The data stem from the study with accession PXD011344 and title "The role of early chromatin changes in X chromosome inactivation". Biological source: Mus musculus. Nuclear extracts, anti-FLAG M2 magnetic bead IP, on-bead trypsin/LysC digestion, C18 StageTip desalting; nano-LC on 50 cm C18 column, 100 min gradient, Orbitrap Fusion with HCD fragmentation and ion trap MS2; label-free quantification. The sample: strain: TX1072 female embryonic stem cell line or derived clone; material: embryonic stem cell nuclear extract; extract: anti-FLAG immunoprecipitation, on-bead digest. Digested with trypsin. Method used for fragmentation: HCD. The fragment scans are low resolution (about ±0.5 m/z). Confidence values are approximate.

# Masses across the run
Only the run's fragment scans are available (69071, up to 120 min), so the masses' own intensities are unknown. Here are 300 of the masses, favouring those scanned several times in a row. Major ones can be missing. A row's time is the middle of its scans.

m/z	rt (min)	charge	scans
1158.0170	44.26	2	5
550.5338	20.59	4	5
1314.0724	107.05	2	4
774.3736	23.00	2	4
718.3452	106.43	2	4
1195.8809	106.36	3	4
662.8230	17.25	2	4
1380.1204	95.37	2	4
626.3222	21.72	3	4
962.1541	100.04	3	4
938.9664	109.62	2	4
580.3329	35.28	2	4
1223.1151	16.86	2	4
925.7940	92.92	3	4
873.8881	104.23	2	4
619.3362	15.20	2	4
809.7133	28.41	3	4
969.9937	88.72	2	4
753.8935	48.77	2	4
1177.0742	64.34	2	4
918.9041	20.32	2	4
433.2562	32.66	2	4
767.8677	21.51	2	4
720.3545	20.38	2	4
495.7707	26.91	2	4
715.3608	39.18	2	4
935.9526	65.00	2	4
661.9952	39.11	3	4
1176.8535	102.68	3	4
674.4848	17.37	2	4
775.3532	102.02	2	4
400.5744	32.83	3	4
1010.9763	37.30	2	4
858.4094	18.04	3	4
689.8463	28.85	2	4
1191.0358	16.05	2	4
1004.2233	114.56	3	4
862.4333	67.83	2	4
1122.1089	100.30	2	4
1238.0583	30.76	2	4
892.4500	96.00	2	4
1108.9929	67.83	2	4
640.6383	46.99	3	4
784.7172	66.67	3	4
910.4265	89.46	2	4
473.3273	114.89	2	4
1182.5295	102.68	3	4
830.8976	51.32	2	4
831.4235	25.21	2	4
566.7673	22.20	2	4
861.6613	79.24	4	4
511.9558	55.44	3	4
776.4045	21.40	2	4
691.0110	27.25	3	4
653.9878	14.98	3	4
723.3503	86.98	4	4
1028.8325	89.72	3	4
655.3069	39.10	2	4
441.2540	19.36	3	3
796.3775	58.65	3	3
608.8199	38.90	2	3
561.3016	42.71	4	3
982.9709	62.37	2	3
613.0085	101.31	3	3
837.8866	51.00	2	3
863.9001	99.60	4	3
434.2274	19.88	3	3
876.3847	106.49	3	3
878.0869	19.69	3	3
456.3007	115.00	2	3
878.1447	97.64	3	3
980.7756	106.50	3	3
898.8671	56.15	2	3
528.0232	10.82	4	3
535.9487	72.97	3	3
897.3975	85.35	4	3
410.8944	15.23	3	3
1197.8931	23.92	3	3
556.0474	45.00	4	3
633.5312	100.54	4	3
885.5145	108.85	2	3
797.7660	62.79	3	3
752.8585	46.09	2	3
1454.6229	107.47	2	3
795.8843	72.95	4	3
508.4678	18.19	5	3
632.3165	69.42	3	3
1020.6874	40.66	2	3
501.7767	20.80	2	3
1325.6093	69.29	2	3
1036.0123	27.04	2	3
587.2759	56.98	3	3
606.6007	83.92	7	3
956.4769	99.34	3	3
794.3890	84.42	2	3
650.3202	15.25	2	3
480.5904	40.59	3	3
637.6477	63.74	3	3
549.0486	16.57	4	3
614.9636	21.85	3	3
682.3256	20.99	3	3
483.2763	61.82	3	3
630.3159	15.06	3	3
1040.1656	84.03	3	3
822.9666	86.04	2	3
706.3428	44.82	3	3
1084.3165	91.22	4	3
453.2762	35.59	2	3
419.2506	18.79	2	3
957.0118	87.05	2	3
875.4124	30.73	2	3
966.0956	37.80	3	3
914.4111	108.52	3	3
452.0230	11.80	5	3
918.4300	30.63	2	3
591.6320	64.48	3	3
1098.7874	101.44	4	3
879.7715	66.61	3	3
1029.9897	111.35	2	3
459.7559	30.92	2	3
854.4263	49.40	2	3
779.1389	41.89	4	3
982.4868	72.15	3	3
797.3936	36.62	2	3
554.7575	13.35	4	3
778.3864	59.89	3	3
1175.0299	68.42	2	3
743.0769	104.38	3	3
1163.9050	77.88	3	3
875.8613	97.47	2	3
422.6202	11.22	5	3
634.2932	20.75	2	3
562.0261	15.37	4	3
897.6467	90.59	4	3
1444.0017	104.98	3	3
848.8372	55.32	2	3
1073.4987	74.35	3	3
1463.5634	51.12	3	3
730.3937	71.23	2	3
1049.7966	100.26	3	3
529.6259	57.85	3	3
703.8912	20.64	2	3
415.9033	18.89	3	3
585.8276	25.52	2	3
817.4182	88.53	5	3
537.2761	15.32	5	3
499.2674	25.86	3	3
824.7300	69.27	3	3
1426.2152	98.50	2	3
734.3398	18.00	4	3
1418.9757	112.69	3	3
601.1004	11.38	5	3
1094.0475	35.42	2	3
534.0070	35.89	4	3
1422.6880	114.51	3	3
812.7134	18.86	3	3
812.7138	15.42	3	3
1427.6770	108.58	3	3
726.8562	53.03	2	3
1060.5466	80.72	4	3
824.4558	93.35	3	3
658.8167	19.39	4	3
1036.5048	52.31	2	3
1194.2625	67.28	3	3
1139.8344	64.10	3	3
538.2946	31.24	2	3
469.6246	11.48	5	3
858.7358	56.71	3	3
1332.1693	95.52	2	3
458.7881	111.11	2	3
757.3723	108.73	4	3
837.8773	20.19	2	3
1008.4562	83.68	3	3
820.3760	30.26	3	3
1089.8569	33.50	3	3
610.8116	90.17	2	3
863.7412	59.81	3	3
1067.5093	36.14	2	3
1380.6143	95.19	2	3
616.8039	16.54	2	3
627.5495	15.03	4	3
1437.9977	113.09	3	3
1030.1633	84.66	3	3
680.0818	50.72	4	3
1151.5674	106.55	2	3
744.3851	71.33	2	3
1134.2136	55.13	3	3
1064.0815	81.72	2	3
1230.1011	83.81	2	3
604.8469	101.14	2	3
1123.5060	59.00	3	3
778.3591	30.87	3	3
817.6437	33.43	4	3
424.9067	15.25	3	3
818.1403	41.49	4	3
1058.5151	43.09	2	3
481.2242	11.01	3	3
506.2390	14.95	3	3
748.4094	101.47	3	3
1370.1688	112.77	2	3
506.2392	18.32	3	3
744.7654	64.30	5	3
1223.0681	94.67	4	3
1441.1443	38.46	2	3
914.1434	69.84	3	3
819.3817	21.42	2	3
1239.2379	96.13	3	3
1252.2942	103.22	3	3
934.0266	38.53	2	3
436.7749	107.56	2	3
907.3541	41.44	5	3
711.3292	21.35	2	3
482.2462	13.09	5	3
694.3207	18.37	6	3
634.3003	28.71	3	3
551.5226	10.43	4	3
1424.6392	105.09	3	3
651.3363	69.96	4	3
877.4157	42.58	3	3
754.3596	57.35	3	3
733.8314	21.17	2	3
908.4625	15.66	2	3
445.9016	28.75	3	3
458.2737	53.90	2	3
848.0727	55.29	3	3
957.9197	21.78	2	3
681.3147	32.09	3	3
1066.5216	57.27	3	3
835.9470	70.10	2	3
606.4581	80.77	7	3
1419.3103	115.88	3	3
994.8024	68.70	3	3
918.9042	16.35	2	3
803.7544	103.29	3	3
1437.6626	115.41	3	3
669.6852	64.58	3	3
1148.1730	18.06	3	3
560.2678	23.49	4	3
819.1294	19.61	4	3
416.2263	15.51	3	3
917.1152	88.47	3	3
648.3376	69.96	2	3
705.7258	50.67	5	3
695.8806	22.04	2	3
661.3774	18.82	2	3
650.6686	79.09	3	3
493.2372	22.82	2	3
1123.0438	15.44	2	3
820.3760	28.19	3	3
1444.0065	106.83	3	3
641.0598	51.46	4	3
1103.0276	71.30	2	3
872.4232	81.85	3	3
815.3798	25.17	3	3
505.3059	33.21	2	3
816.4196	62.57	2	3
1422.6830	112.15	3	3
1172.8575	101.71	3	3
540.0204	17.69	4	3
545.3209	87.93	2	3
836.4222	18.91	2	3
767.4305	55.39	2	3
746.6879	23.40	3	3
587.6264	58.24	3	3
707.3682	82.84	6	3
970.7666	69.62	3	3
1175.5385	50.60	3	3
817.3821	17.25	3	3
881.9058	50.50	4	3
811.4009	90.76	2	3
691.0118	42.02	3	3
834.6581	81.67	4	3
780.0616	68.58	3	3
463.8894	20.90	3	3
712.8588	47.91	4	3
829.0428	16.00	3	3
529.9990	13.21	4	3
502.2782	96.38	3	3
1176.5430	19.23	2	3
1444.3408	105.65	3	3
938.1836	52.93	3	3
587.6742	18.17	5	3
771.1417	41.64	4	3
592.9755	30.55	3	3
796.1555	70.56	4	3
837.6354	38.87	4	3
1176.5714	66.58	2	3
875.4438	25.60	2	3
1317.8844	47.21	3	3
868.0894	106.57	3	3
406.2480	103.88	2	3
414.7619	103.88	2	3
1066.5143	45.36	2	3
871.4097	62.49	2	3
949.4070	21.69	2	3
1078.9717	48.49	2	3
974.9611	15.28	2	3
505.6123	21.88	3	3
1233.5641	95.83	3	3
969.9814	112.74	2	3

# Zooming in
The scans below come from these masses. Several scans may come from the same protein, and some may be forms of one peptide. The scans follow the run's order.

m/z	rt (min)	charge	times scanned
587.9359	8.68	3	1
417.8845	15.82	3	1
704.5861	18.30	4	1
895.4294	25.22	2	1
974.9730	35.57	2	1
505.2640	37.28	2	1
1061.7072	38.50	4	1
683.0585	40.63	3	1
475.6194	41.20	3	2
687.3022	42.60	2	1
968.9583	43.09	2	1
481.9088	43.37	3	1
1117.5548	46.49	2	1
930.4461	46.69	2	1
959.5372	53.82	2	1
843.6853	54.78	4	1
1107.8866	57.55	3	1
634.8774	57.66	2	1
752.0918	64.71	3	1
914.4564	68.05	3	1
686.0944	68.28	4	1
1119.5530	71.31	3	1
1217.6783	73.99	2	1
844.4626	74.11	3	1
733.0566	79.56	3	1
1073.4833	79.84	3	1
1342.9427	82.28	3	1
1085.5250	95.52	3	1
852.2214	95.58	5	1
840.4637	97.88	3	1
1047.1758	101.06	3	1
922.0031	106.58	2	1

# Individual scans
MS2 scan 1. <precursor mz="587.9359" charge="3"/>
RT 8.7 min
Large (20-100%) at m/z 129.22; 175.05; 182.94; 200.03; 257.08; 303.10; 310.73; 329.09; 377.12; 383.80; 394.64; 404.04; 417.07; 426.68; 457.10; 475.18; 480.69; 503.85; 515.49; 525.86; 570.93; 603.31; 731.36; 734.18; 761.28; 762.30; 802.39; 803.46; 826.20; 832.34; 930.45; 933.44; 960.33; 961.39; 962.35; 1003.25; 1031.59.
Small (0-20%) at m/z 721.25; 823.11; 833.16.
Explained peaks: 175.05 -> y1, 303.10 -> y2, 404.04 -> y3, 475.18 -> y4, 603.31 -> y5, 731.36 -> y6, 802.39 -> y7, 930.45 -> y8, 761.28 -> b7, 832.34 -> b8, 417.07 -> b8++, 960.33 -> b9, 480.69 -> b9++, 721.25 -> b14-H2O++, 803.46 -> y7 13C, 833.16 -> b8 13C, 961.39 -> b9 13C
Potential peptides: {"ERGEDCAAQAQQATQR": "99%"}
From: Leucine zipper putative tumor suppressor 2 (Lzts2, Q91YU6)

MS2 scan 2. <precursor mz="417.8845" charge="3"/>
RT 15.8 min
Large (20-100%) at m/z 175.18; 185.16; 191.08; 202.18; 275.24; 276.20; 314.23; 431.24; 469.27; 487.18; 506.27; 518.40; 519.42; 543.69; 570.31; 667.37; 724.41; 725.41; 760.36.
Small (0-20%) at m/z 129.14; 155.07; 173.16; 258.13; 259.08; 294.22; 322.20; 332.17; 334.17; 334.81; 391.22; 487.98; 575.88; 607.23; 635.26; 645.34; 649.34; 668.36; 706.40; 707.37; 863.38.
Explained peaks: 175.18 -> y1, 322.20 -> y2, 469.27 -> y3, 570.31 -> y4, 667.37 -> y5, 334.17 -> y5++, 724.41 -> y6, 275.24 -> b2, 332.17 -> b3, 431.24 -> b4, 649.34 -> y5-H2O, 706.40 -> y6-H2O, 314.23 -> b3-H2O, 668.36 -> y5 13C, 725.41 -> y6 13C
Potential peptides: {"HHGVPGPTFFR": "99%"}
From: Leucine zipper putative tumor suppressor 2 (Lzts2, Q91YU6)

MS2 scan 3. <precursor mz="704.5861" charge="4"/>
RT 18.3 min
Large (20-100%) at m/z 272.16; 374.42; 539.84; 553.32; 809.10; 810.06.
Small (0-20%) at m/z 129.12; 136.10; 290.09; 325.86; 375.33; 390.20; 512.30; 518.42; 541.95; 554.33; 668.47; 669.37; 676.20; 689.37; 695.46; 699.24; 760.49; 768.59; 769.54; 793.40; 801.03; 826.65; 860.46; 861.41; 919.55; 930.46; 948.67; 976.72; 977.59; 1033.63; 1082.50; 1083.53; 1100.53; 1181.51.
Explained peaks: 390.20 -> y4, 518.42 -> y5, 977.59 -> y10, 553.32 -> y11++, 760.49 -> y15++, 809.10 -> y16++, 539.84 -> y16+++, 793.40 -> b8, 1100.53 -> b11, 948.67 -> b19++, 676.20 -> b7-H2O, 1082.50 -> b11-H2O, 541.95 -> b11-H2O++, 1181.51 -> b12-H2O, 136.10 -> Y immonium, 1083.53 -> b11-H2O 13C
Potential peptides: {"GSPHSEVVGYSVPGQNDQGSDSIKGSAR": "90%"}
From: Dynamin-binding protein (Dnmbp, A0A1D5RLY0)

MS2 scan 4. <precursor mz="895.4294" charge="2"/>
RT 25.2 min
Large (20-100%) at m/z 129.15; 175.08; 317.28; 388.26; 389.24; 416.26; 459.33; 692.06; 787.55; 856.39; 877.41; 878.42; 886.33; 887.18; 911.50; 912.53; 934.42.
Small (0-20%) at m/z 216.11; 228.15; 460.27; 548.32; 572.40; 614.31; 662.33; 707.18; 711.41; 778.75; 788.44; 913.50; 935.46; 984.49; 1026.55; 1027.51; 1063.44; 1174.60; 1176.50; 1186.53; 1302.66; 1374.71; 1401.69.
Explained peaks: 175.08 -> y1, 416.26 -> y3, 934.42 -> y8, 1063.44 -> y9, 1176.50 -> y10, 228.15 -> b2, 614.31 -> b5, 856.39 -> b7, 1374.71 -> b12, 886.33 -> prec-H2O++, 935.46 -> y8 13C
Potential peptides: {"AREQELEACSQELQR": "90%"}
From: Leucine zipper putative tumor suppressor 2 (Lzts2, Q91YU6)

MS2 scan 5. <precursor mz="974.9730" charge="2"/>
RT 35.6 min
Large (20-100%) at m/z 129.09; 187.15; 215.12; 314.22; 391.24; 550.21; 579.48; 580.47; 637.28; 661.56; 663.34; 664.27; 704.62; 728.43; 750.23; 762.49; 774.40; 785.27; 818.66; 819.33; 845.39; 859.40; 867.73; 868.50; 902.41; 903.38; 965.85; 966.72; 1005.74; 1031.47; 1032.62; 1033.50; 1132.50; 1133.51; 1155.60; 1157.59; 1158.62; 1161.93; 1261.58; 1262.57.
Explained peaks: 550.21 -> y5, 637.28 -> y6, 774.40 -> y7, 845.39 -> y8, 902.41 -> y9, 1031.47 -> y10, 1132.50 -> y11, 1261.58 -> y12, 704.62 -> y13++, 818.66 -> y15++, 215.12 -> b2, 314.22 -> b3, 1157.59 -> b11-H2O, 187.15 -> a2, 965.85 -> prec-H2O++, 903.38 -> y9 13C, 1133.51 -> y11 13C, 1158.62 -> b11-H2O 13C, 1262.57 -> y12 13C
Potential peptides: {"TLVLNFETEGAHSSSNSR": "99%"}
From: Zinc finger protein 318 (Znf318, Q99PP2)

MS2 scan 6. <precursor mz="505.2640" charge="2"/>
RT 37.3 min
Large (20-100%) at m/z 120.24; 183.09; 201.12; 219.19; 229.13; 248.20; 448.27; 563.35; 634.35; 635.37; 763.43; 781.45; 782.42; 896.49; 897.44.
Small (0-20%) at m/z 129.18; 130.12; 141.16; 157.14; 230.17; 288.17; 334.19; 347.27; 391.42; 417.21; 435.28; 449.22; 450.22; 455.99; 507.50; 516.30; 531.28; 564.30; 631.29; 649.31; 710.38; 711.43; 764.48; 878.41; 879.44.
Explained peaks: 248.20 -> y2, 347.27 -> y3, 448.27 -> y4, 563.35 -> y5, 634.35 -> y6, 781.45 -> y7, 391.42 -> y7++, 896.49 -> y8, 229.13 -> b2, 129.18 -> y1-H2O, 763.43 -> y7-H2O, 878.41 -> y8-H2O, 201.12 -> a2, 120.24 -> F immonium, 449.22 -> y4 13C, 564.30 -> y5 13C, 635.37 -> y6 13C, 764.48 -> y7-H2O 13C, 782.42 -> y7 13C, 897.44 -> y8 13C
Potential peptides: {"IDFADTVTK": "99%"}
From: Unconventional myosin-Ie (Myo1e, E9Q634)

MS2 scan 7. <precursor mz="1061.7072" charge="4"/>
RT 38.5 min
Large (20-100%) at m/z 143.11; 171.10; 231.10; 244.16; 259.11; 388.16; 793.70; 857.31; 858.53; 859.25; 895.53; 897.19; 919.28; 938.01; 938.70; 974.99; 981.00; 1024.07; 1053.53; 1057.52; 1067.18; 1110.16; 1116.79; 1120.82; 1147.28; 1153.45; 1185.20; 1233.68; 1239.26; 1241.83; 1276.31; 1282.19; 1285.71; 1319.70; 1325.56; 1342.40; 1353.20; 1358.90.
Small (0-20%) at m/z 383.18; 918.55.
Explained peaks: 244.16 -> y2, 857.31 -> y8, 793.70 -> y14++, 1120.82 -> y20++, 1185.20 -> y21++, 1241.83 -> y22++, 1342.40 -> y24++, 938.01 -> y26+++, 981.00 -> y27+++, 1024.07 -> y28+++, 1067.18 -> y29+++, 1110.16 -> y30+++, 1239.26 -> y33+++, 1282.19 -> y34+++, 171.10 -> b2, 974.99 -> y27-H2O+++, 383.18 -> b4-H2O, 143.11 -> a2, 1358.90 -> b25++ or y36+++, 1057.52 -> prec-H2O++++
Potential peptides: {"VATEEEEEEEEEGANSIEDSNSNHGNRNTWEGEIGQPK": "90%"}
From: Zinc finger protein 318 (Znf318, Q99PP2)

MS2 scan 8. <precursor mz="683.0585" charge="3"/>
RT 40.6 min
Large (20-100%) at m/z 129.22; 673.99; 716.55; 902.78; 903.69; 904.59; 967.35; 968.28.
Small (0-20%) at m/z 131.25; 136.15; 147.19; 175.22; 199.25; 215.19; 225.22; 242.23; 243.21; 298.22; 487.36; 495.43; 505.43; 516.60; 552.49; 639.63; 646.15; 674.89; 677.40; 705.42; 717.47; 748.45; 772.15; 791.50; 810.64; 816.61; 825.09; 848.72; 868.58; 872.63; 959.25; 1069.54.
Explained peaks: 147.19 -> y1, 552.49 -> y10++, 129.22 -> y1-H2O, 242.23 -> y2-H2O
Potential peptides: {"KSGSATVSKPAPLNTFLSIK at M+1": "60%", "something unlisted": "40%"}
From: Zinc finger protein 318 (Znf318, Q99PP2), if the peptide is right

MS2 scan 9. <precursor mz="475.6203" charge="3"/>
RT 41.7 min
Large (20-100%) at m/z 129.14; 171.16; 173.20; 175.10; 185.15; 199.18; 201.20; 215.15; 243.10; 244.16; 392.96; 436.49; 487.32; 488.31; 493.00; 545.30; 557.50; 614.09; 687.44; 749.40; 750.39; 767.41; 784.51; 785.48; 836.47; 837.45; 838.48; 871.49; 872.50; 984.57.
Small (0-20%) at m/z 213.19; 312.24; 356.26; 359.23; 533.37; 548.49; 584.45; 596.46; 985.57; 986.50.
Explained peaks: 175.10 -> y1, 487.32 -> y4, 687.44 -> y6, 784.51 -> y7, 392.96 -> y7++, 871.49 -> y8, 436.49 -> y8++, 984.57 -> y9, 493.00 -> y9++, 557.50 -> y10++, 614.09 -> y11++, 199.18 -> b2, 312.24 -> b3, 767.41 -> y7-NH3, 548.49 -> y10-H2O++, 171.16 -> a2, 488.31 -> y4 13C, 785.48 -> y7 13C, 872.50 -> y8 13C, 985.57 -> y9 13C
Potential peptides: {"VVIELSPSLPSKR": "99%"}
From: Zinc finger protein 318 (Znf318, Q99PP2)

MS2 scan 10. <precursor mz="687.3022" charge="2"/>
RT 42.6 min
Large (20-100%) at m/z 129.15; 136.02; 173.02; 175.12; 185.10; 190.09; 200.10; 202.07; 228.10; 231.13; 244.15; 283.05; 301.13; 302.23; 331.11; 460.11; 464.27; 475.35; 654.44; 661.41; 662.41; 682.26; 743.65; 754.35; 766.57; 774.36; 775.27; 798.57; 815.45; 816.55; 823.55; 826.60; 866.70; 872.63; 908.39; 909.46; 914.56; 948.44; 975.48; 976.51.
Explained peaks: 190.09 -> y2, 202.07 -> b2, 301.13 -> b3, 464.27 -> b4, 908.39 -> b8, 185.10 -> b2-NH3, 283.05 -> b3-H2O, 775.27 -> b7-H2O, 136.02 -> Y immonium
Potential peptides: {"SNVYNSQDYLNG": "90%"}
From: Zinc finger protein 318 (Znf318, Q99PP2)

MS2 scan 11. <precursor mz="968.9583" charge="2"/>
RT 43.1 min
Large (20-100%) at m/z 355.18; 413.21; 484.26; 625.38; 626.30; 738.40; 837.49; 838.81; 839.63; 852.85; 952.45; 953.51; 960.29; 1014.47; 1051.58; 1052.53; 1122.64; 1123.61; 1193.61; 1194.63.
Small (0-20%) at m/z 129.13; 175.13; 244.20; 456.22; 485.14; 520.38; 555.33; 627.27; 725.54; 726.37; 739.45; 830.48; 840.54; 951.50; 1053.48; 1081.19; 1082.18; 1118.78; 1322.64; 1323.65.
Explained peaks: 175.13 -> y1, 413.21 -> y3, 625.38 -> y5, 738.40 -> y6, 837.49 -> y7, 952.45 -> y8, 1051.58 -> y9, 1122.64 -> y10, 1193.61 -> y11, 1322.64 -> y12, 838.81 -> y15++, 726.37 -> b6-H2O or y13++, 960.29 -> prec-H2O++, 626.30 -> y5 13C, 739.45 -> y6 13C, 953.51 -> y8 13C, 1123.61 -> y10 13C, 1194.63 -> y11 13C, 1323.65 -> y12 13C
Potential peptides: {"EMPEQEAAVDVIPDHTR": "99%"}
From: Zinc finger protein 318 (Znf318, Q99PP2)

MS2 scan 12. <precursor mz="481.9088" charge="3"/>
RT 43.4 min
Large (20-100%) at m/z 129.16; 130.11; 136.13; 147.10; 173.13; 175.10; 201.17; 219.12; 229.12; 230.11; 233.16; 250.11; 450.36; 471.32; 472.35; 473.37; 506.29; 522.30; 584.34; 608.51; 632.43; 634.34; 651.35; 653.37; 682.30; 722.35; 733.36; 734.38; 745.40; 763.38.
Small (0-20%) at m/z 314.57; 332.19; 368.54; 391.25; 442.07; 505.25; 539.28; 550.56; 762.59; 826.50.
Against scan 6, this peptide measures about 434.19 Da heavier. Recurring here: scan 6's b2. Shifted by that mass, divided by the ion's charge: scan 6's y2 to 682.30 (y5 here), y7++ to 608.51 (y10++ here).
Explained peaks: 175.10 -> y1, 682.30 -> y5, 391.25 -> y6++, 442.07 -> y7++, 608.51 -> y10++, 229.12 -> b2, 332.19 -> b6++, 762.59 -> b7, 201.17 -> a2, 136.13 -> Y immonium
Potential peptides: {"IDFADTVTKYDR": "90%"}
From: Unconventional myosin-Ie (Myo1e, E9Q634)

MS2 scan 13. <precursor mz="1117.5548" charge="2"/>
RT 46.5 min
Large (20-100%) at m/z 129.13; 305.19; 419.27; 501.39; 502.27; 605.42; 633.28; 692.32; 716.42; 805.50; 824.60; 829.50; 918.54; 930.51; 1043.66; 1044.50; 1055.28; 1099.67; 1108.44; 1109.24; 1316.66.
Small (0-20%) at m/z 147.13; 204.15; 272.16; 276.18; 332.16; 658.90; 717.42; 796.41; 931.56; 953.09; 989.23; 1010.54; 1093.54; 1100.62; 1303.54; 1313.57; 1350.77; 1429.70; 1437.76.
Explained peaks: 147.13 -> y1, 204.15 -> y2, 332.16 -> y4, 419.27 -> y5, 605.42 -> y7, 692.32 -> y8, 805.50 -> y9, 918.54 -> y10, 824.60 -> y16++, 1316.66 -> b11, 658.90 -> b11++, 1429.70 -> b12, 129.13 -> y1-H2O, 1108.44 -> prec-H2O++
Potential peptides: {"NMIIDRENQCVIISGESGAGK": "90%"}
From: Unconventional myosin-Ie (Myo1e, E9Q634)

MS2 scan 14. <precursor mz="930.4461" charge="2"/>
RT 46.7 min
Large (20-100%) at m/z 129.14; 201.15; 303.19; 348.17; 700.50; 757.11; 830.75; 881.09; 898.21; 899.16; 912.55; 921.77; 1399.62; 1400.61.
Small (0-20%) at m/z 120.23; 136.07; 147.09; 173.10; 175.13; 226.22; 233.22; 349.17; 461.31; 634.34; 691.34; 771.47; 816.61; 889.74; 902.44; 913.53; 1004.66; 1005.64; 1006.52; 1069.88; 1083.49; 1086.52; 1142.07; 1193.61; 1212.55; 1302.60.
Explained peaks: 147.09 -> y1, 634.34 -> y5, 912.55 -> y7, 1086.52 -> y9, 1302.60 -> y11, 1399.62 -> y12, 700.50 -> y12++, 757.11 -> y13++, 201.15 -> b2, 348.17 -> b3, 461.31 -> b4, 129.14 -> y1-H2O, 691.34 -> y12-H2O++, 173.10 -> a2, 921.77 -> prec-H2O++, 120.23 -> F immonium, 136.07 -> Y immonium, 913.53 -> y7 13C, 1400.61 -> y12 13C
Potential peptides: {"SLFIPSESSYDRCVEK": "99%"}
From: Lamina-associated polypeptide 2, isoforms alpha/zeta (Tmpo, Q61033)

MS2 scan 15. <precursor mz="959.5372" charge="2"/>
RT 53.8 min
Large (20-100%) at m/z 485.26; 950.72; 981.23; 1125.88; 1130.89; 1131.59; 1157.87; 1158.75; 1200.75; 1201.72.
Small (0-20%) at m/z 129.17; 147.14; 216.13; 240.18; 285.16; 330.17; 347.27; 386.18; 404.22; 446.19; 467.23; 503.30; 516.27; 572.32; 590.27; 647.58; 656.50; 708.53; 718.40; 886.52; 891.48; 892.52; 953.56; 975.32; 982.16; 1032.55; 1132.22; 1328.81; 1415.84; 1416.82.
Explained peaks: 147.14 -> y1, 347.27 -> y3, 708.53 -> y6, 1032.55 -> y9, 1200.75 -> y11, 1328.81 -> y12, 1415.84 -> y13, 404.22 -> b5, 503.30 -> b6, 590.27 -> b7, 718.40 -> b8, 886.52 -> b10, 129.17 -> y1-H2O, 330.17 -> y3-NH3, 285.16 -> b4-H2O, 386.18 -> b5-H2O, 485.26 -> b6-H2O, 572.32 -> b7-H2O, 950.72 -> prec-H2O++, 1201.72 -> y11 13C, 1416.82 -> y13 13C
Potential peptides: {"SGSATVSKPAPLNTFLSIK": "99%"}
From: Zinc finger protein 318 (Znf318, Q99PP2)

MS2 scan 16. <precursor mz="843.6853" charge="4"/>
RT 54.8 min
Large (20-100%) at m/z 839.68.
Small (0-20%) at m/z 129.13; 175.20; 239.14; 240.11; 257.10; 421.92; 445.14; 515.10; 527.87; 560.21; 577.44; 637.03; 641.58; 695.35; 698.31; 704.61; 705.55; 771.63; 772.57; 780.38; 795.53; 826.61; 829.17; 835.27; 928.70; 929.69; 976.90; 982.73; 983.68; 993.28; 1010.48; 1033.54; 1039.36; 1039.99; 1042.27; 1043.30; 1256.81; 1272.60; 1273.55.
Explained peaks: 641.58 -> y12++, 829.17 -> y15++, 1042.27 -> y19++, 695.35 -> y19+++, 976.90 -> y27+++, 1010.48 -> y28+++, 1039.36 -> y29+++, 240.11 -> b2-NH3, 1272.60 -> b12-NH3, 1273.55 -> b12-NH3 13C
Potential peptides: {"QQSTGSDRLSQTPESLDFLKVPDQGVAGVRR": "99%"}
From: Unconventional myosin-Ie (Myo1e, E9Q634)

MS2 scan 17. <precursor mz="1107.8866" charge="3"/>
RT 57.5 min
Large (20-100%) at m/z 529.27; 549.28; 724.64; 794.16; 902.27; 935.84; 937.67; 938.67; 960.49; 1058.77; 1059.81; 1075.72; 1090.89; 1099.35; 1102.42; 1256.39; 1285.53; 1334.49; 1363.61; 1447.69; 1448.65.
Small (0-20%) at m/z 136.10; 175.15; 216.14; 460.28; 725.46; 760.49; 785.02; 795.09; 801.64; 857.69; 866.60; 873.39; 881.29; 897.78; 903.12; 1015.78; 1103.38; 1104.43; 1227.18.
Explained peaks: 175.15 -> y1, 529.27 -> y4, 873.39 -> y7, 960.49 -> y8, 1447.69 -> y13, 724.64 -> y13++, 866.60 -> b16++, 902.27 -> b17++, 937.67 -> b18++, 1059.81 -> b20++, 857.69 -> b16-H2O++, 1448.65 -> y13 13C
Potential peptides: {"KKPQDMTLLSSQSSSLAAPFGSVSTENPEQR at M+1": "90%"}
From: Dynamin-binding protein (Dnmbp, A0A1D5RLY0)

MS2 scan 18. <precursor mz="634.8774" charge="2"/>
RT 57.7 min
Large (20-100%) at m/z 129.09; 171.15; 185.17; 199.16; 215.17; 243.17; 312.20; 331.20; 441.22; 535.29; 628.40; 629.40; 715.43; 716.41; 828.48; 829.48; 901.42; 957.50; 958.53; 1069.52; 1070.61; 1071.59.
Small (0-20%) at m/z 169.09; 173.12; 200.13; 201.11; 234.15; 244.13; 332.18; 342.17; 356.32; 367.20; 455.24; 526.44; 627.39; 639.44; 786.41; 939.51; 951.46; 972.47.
Compared with scan 9, the neutral mass is about 156.10 Da lighter. Shared peaks include that scan's b2 and b3. Shifted by that mass: that scan's y4 to 331.20 (y3 here), y7 to 628.40 (y6 here), y8 to 715.43 (y7 here), y9 to 828.48 (y8 here).
Explained peaks: 234.15 -> y2, 331.20 -> y3, 628.40 -> y6, 715.43 -> y7, 828.48 -> y8, 957.50 -> y9, 1070.61 -> y10, 199.16 -> b2, 312.20 -> b3, 441.22 -> b4, 129.09 -> y1-H2O, 939.51 -> y9-H2O, 171.15 -> a2, 526.44 -> a5, 629.40 -> y6 13C, 716.41 -> y7 13C, 829.48 -> y8 13C, 958.53 -> y9 13C, 1071.59 -> y10 13C
Potential peptides: {"VVIELSPSLPSK": "99%"}
From: Zinc finger protein 318 (Znf318, Q99PP2)

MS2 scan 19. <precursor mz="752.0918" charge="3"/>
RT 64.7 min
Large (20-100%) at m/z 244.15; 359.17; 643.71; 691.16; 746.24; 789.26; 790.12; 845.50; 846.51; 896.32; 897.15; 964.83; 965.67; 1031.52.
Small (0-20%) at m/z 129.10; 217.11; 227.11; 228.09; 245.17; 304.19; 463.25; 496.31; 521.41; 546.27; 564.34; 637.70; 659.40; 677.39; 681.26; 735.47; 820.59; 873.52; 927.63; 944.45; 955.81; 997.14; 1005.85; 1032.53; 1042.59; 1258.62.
Explained peaks: 244.15 -> y2, 359.17 -> y7++, 873.52 -> y8, 944.45 -> y9, 521.41 -> y10++, 789.26 -> y15++, 845.50 -> y16++, 564.34 -> y16+++, 896.32 -> y17++, 964.83 -> y18++, 643.71 -> y18+++, 129.10 -> y1-H2O, 227.11 -> y2-NH3, 997.14 -> b19-H2O++, 691.16 -> y13++ or b13++, 1005.85 -> b19++ or y19-NH3++, 746.24 -> prec-H2O+++
Potential peptides: {"[Carbamyl]-AIVHTLPVPLEPARETATAPK": "60%", "something unlisted": "40%"}
From: Leucine zipper putative tumor suppressor 2 (Lzts2, Q91YU6), if the peptide is right

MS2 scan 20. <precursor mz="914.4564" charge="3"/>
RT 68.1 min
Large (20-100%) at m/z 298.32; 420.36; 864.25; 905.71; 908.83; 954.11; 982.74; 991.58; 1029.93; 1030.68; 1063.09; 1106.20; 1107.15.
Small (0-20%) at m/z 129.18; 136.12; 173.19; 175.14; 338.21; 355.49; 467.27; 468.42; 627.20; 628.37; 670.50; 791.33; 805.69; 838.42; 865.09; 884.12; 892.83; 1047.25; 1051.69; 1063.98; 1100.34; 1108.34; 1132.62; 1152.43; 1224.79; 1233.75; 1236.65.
Explained peaks: 175.14 -> y1, 298.32 -> y4++, 420.36 -> y6++, 805.69 -> y13++, 905.71 -> y15++, 954.11 -> y16++, 982.74 -> y17++, 1047.25 -> y18++, 1132.62 -> b10, 838.42 -> b15++, 1224.79 -> b21-H2O++ or y21-NH3++, 908.83 -> prec-H2O+++, 136.12 -> Y immonium
Potential peptides: {"YISREEGPLSPFLGQLDEDYRTR": "99%"}
From: Zinc finger protein 318 (Znf318, Q99PP2)

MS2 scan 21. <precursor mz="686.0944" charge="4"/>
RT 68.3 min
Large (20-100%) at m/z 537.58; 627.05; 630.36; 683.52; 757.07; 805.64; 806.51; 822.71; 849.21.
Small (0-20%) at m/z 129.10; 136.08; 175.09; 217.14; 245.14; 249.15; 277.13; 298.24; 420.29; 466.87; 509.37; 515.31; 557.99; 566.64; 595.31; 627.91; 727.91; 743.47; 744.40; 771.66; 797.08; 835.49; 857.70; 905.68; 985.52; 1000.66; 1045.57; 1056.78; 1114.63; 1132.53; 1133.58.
Same neutral mass as scan 20, at another charge and at about the same time. The peaks in common include scan 20's b10, y1, y4++, y6++, y13++ and y15++.
Explained peaks: 175.09 -> y1, 595.31 -> y4, 298.24 -> y4++, 420.29 -> y6++, 627.05 -> y10++, 683.52 -> y11++, 757.07 -> y12++, 805.64 -> y13++, 537.58 -> y13+++, 849.21 -> y14++, 905.68 -> y15++, 822.71 -> y21+++, 277.13 -> b2, 835.49 -> b7, 466.87 -> b8++, 1045.57 -> b9, 1132.53 -> b10, 1114.63 -> b10-H2O, 249.15 -> a2, 136.08 -> Y immonium, 1133.58 -> b10 13C
Potential peptides: {"YISREEGPLSPFLGQLDEDYRTR": "99%"}
From: Zinc finger protein 318 (Znf318, Q99PP2)

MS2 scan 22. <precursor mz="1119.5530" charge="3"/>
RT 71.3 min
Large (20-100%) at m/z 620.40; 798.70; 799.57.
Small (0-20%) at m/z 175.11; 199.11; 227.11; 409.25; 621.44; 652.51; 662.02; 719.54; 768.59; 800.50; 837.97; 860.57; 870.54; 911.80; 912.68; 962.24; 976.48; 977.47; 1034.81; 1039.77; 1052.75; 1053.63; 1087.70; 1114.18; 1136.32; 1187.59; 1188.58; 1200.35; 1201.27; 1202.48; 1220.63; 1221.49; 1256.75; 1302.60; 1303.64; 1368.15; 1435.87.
Explained peaks: 175.11 -> y1, 620.40 -> y6, 719.54 -> y7, 976.48 -> y9, 1187.59 -> y11, 1302.60 -> y12, 798.70 -> y15++, 911.80 -> y17++, 962.24 -> y18++, 1200.35 -> y22++, 1220.63 -> b10, 768.59 -> b13++, 409.25 -> y4-NH3, 1303.64 -> b11-H2O, 621.44 -> y6 13C, 1188.58 -> y11 13C, 1221.49 -> b10 13C
Potential peptides: {"VNMISREQFDTLTPEPPVDPNQEVPPGPPR": "90%"}
From: La-related protein 1 (Larp1, Q6ZQ58)

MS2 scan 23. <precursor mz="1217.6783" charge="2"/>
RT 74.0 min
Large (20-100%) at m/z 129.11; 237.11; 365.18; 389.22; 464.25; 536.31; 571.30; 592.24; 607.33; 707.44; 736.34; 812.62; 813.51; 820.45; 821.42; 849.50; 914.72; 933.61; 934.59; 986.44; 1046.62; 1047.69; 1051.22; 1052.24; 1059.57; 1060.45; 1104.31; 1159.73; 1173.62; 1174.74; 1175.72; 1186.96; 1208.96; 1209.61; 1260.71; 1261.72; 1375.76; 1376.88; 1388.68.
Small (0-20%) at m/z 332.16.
Explained peaks: 332.16 -> y3, 389.22 -> y4, 536.31 -> y5, 607.33 -> y6, 736.34 -> y7, 849.50 -> y8, 1059.57 -> y10, 1173.62 -> y11, 1260.71 -> y12, 1388.68 -> y13, 986.44 -> y18++, 1104.31 -> y20++, 365.18 -> b3, 464.25 -> b4, 592.24 -> b5, 707.44 -> b6, 820.45 -> b7, 933.61 -> b8, 1046.62 -> b9, 1174.74 -> b10, 1261.72 -> b11, 1375.76 -> b12, 914.72 -> b16++, 129.11 -> y1-H2O, 1208.96 -> prec-H2O++, 1209.61 -> prec-NH3++, 821.42 -> b7 13C, 934.59 -> b8 13C, 1047.69 -> b9 13C, 1060.45 -> y10 13C, 1175.72 -> b10 13C, 1376.88 -> b12 13C
Potential peptides: {"VQHVKDIILQSNPLLEAFGNAK": "99%"}
From: Unconventional myosin-Ie (Myo1e, E9Q634) (or a close relative)

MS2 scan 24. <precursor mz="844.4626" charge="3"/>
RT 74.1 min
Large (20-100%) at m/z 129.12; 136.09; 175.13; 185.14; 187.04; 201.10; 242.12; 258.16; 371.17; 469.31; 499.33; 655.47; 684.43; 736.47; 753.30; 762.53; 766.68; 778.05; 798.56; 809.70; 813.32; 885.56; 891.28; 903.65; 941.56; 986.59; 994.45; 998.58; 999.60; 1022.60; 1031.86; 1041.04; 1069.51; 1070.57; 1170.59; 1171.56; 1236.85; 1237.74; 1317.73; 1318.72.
Explained peaks: 175.13 -> y1, 499.33 -> y5, 798.56 -> y7, 885.56 -> y8, 736.47 -> y13++, 1031.86 -> y19++, 242.12 -> b2, 469.31 -> b4, 762.53 -> b7
Potential peptides: {"IQKVPPVPEAELTDQSWLPAGVR at M+1": "90%"}
From: Nucleolar protein 6 (Nol6, Q8R5K4)

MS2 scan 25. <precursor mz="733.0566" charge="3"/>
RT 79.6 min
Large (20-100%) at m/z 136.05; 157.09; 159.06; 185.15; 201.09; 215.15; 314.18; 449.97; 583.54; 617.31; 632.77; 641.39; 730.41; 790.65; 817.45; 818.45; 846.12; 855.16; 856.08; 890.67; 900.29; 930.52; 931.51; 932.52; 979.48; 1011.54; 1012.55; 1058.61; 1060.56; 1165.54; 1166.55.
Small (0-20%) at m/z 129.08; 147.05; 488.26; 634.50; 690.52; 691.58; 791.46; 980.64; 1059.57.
Explained peaks: 488.26 -> y4, 617.31 -> y5, 730.41 -> y6, 817.45 -> y7, 930.52 -> y8, 1058.61 -> y9, 900.29 -> y15++, 136.05 -> b2++, 449.97 -> b7++, 1011.54 -> b8, 634.50 -> b10++, 790.65 -> b13++, 855.16 -> b14++, 157.09 -> y1-H2O, 641.39 -> b5 or y11-H2O++, 1059.57 -> y9 13C
Potential peptides: {"NRQLEQELQQLSLELEAR": "99%"}
From: Leucine zipper putative tumor suppressor 2 (Lzts2, Q91YU6)

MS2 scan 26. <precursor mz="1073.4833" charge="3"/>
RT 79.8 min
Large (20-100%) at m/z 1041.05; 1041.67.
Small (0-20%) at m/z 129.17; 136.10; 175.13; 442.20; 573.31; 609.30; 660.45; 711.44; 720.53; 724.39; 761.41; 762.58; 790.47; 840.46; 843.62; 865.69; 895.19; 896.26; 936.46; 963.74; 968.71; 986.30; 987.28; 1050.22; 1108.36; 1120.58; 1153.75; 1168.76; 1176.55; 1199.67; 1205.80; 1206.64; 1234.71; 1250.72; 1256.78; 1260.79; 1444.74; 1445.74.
Explained peaks: 175.13 -> y1, 609.30 -> y5, 724.39 -> y6, 720.53 -> y12++, 843.62 -> y14++, 1050.22 -> y18++, 1205.80 -> y21++, 1120.58 -> b10, 711.44 -> b7-H3PO4, 1256.78 -> b23-H3PO4++, 1041.05 -> prec-H3PO4+++
Potential peptides: {"LSDRLGS[Phospho]PVDGLQDMDRDDLTDDSVFTR": "75%", "LS[Phospho]DRLGSPVDGLQDMDRDDLTDDSVFTR": "10%", "something unlisted": "15%"}
Positional isomers that this scan does not fully resolve.
From: Zinc finger protein 318 (Znf318, Q99PP2)

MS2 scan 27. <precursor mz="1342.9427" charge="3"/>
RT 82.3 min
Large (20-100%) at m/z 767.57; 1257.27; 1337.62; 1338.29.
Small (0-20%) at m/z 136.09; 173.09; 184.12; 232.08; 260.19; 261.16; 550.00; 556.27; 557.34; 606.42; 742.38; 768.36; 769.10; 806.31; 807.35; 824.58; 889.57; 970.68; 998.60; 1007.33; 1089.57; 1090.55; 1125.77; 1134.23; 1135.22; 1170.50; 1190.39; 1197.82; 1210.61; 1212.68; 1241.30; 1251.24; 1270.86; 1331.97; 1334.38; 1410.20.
Explained peaks: 556.27 -> y4, 742.38 -> y6, 1089.57 -> y9, 767.57 -> y13++, 824.58 -> y14++, 970.68 -> y16++, 1134.23 -> y20++, 260.19 -> b2, 1338.29 -> b11, 232.08 -> a2, 136.09 -> Y immonium, 557.34 -> y4 13C, 1090.55 -> y9 13C
Potential peptides: {"QMPYFGEKEVEMYQGAAQYENPPHIYALADSMYR": "90%"}
From: Unconventional myosin-Ie (Myo1e, E9Q634)

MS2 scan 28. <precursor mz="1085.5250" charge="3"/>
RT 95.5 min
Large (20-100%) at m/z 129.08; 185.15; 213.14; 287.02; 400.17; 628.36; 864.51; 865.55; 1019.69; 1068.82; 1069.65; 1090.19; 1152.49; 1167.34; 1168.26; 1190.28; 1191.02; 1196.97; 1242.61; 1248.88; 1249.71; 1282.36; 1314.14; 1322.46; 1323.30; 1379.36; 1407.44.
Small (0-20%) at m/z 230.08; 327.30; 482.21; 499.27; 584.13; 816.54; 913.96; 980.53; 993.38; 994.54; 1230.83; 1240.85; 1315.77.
Explained peaks: 864.51 -> y7, 993.38 -> y8, 1167.34 -> y18++, 1248.88 -> y19++, 1322.46 -> y20++, 1407.44 -> y22++, 213.14 -> b2, 327.30 -> b3, 499.27 -> b5, 129.08 -> y1-H2O, 482.21 -> b5-NH3, 185.15 -> a2, 865.55 -> y7 13C
Potential peptides: {"VINDGLFYYEQDLWTEKFEPEYSQIK": "90%"}
From: La-related protein 1 (Larp1, Q6ZQ58)

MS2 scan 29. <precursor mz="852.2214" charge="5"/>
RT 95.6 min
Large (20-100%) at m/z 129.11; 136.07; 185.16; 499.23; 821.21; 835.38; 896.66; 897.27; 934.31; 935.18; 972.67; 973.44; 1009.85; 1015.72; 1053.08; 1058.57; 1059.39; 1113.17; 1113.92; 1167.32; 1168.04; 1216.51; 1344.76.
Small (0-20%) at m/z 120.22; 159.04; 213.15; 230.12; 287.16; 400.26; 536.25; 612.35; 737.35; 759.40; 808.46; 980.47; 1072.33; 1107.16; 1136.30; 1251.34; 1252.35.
Explained peaks: 536.25 -> y4, 821.21 -> y13++, 1072.33 -> y17++, 1136.30 -> y18++, 1251.34 -> y20++, 896.66 -> y21+++, 972.67 -> y23+++, 1167.32 -> y27+++, 213.15 -> b2, 499.23 -> b5, 612.35 -> b6, 759.40 -> b7, 129.11 -> y1-H2O, 185.16 -> a2, 934.31 -> y22+++ or y15++, 120.22 -> F immonium, 136.07 -> Y immonium, 159.04 -> W immonium
Potential peptides: {"VINDGLFYYEQDLWTEKFEPEYSQIKQEVENFKK": "90%"}
From: La-related protein 1 (Larp1, Q6ZQ58)

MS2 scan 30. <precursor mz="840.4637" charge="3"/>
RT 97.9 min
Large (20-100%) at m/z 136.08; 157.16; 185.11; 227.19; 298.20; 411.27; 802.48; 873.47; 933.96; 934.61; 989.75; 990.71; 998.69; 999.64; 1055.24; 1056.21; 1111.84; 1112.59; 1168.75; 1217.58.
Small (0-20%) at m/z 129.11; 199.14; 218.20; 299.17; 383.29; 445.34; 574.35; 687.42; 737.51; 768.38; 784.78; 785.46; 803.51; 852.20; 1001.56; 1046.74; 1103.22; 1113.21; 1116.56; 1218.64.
Explained peaks: 218.20 -> y2, 445.34 -> y4, 574.35 -> y5, 687.42 -> y6, 802.48 -> y7, 873.47 -> y8, 1001.56 -> y9, 1116.56 -> y10, 1217.58 -> y11, 784.78 -> y14++, 933.96 -> y17++, 998.69 -> y18++, 1055.24 -> y19++, 1111.84 -> y20++, 185.11 -> b2, 298.20 -> b3, 411.27 -> b4, 129.11 -> y1-H2O, 157.16 -> a2, 383.29 -> a4, 803.51 -> y7 13C, 1218.64 -> y11 13C
Potential peptides: {"ALLLLEGLQHTLTDQADIENIAK": "99%"}
From: Serine/threonine-protein kinase ULK1 (Ulk1, O70405)

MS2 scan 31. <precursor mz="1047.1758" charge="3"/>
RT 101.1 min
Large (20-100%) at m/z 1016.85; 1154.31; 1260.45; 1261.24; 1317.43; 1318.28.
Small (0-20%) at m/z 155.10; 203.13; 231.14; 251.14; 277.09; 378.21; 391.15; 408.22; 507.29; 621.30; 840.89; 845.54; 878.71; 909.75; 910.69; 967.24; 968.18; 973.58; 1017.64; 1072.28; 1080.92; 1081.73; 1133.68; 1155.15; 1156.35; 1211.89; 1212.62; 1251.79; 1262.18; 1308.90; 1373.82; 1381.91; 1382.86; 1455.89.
Explained peaks: 909.75 -> y15++, 967.24 -> y16++, 1016.85 -> y17++, 1080.92 -> y18++, 1154.31 -> y19++, 1211.89 -> y20++, 1260.45 -> y21++, 840.89 -> y21+++, 1317.43 -> y22++, 878.71 -> y22+++, 1381.91 -> y23++, 231.14 -> b2, 378.21 -> b3, 507.29 -> b4, 621.30 -> b5, 203.13 -> a2
Potential peptides: {"VMFENPDFQVDEESEEFRLLNPLVSR": "90%"}
From: Nucleolar protein 10 (Nol10, Q5RJG1)

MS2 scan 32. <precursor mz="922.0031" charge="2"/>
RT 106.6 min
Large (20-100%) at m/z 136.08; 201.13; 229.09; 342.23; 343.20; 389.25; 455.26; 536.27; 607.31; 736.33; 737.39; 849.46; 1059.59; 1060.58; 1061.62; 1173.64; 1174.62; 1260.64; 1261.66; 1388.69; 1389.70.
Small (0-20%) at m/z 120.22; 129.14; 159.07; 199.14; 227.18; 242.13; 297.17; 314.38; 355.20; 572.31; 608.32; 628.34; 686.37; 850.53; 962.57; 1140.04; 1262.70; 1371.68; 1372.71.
Compared with scan 23, this peptide measures about 591.35 Da lighter. Recurring here: that scan's y5, y6, y7, y8, y10, y11, y12 and y13. Shifted by that mass: scan 23's b7 to 229.09 (b2 here), b8 to 342.23 (b3 here), b9 to 455.26 (b4 here).
Explained peaks: 389.25 -> y4, 536.27 -> y5, 607.31 -> y6, 736.33 -> y7, 849.46 -> y8, 962.57 -> y9, 1059.59 -> y10, 1173.64 -> y11, 1260.64 -> y12, 1388.69 -> y13, 229.09 -> b2, 342.23 -> b3, 455.26 -> b4, 129.14 -> y1-H2O, 1371.68 -> y13-NH3, 201.13 -> a2, 120.22 -> F immonium, 608.32 -> y6 13C, 850.53 -> y8 13C, 1060.58 -> y10 13C, 1174.62 -> y11 13C, 1261.66 -> y12 13C, 1372.71 -> y13-NH3 13C, 1389.70 -> y13 13C
Potential peptides: {"DIILQSNPLLEAFGNAK": "99%"}
From: Unconventional myosin-Ie (Myo1e, E9Q634) (or a close relative)

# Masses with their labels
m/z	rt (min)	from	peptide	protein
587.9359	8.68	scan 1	ERGEDCAAQAQQATQR	Lzts2
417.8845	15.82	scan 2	HHGVPGPTFFR	Lzts2
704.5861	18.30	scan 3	GSPHSEVVGYSVPGQNDQGSDSIKGSAR	Dnmbp
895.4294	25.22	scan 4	AREQELEACSQELQR	Lzts2
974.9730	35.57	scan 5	TLVLNFETEGAHSSSNSR	Znf318
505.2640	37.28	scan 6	IDFADTVTK	Myo1e
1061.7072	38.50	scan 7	VATEEEEEEEEEGANSIEDSNSNHGNRNTWEGEIGQPK	Znf318
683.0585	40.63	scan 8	KSGSATVSKPAPLNTFLSIK at M+1 (uncertain)	Znf318, if the peptide is right
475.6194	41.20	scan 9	VVIELSPSLPSKR	Znf318
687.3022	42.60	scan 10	SNVYNSQDYLNG	Znf318
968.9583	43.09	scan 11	EMPEQEAAVDVIPDHTR	Znf318
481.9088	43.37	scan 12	IDFADTVTKYDR	Myo1e
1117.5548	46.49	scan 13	NMIIDRENQCVIISGESGAGK	Myo1e
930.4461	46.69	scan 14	SLFIPSESSYDRCVEK	Tmpo
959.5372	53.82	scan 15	SGSATVSKPAPLNTFLSIK	Znf318
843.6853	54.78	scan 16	QQSTGSDRLSQTPESLDFLKVPDQGVAGVRR	Myo1e
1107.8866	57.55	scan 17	KKPQDMTLLSSQSSSLAAPFGSVSTENPEQR at M+1	Dnmbp
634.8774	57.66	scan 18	VVIELSPSLPSK	Znf318
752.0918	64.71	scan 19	[Carbamyl]-AIVHTLPVPLEPARETATAPK (uncertain)	Lzts2, if the peptide is right
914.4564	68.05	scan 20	YISREEGPLSPFLGQLDEDYRTR	Znf318
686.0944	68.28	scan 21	YISREEGPLSPFLGQLDEDYRTR	Znf318
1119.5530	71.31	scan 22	VNMISREQFDTLTPEPPVDPNQEVPPGPPR	Larp1
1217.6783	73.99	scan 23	VQHVKDIILQSNPLLEAFGNAK	Myo1e (or a close relative)
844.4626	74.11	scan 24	IQKVPPVPEAELTDQSWLPAGVR at M+1	Nol6
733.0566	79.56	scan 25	NRQLEQELQQLSLELEAR	Lzts2
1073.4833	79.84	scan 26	LSDRLGS[Phospho]PVDGLQDMDRDDLTDDSVFTR (site uncertain)	Znf318
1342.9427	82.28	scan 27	QMPYFGEKEVEMYQGAAQYENPPHIYALADSMYR	Myo1e
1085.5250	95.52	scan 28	VINDGLFYYEQDLWTEKFEPEYSQIK	Larp1
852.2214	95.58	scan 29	VINDGLFYYEQDLWTEKFEPEYSQIKQEVENFKK	Larp1
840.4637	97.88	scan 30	ALLLLEGLQHTLTDQADIENIAK	Ulk1
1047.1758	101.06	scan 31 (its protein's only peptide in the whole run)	VMFENPDFQVDEESEEFRLLNPLVSR	Nol10 (rests on one peptide)
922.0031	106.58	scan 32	DIILQSNPLLEAFGNAK	Myo1e (or a close relative)

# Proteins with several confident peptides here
- Scans 1, 2, 4 and 25: 4 peptides of Leucine zipper putative tumor suppressor 2 (Lzts2, Q91YU6). These scans cover residues 47-57, 369-384, 503-517 and 630-647 of its 671 residues. Scan 19 may belong here too.
- Scans 3 and 17: 2 peptides of Dynamin-binding protein (Dnmbp, A0A1D5RLY0). These scans cover residues 437-467 and 1155-1182 of its 1264 residues.
- Scans 5, 7, 9, 10, 11, 15, 18, 20, 21 and 26: 9 peptides of Zinc finger protein 318 (Znf318, Q99PP2). These scans cover residues 199-226, 237-259, 1387-1405, 1812-1849, 1873-1885, 2031-2048 and 2209-2237 of its 2237 residues. Scan 8 may belong here too.
- Scans 6, 12, 13, 16, 23, 27 and 32: 7 peptides of Unconventional myosin-Ie (Myo1e, E9Q634). These scans cover residues 64-118, 139-160, 764-775 and 999-1029 of its 1107 residues. 2 of the peptides could also come from a close relative.
- Scans 22, 28 and 29: 3 peptides of La-related protein 1 (Larp1, Q6ZQ58). These scans cover residues 655-718 of its 1072 residues.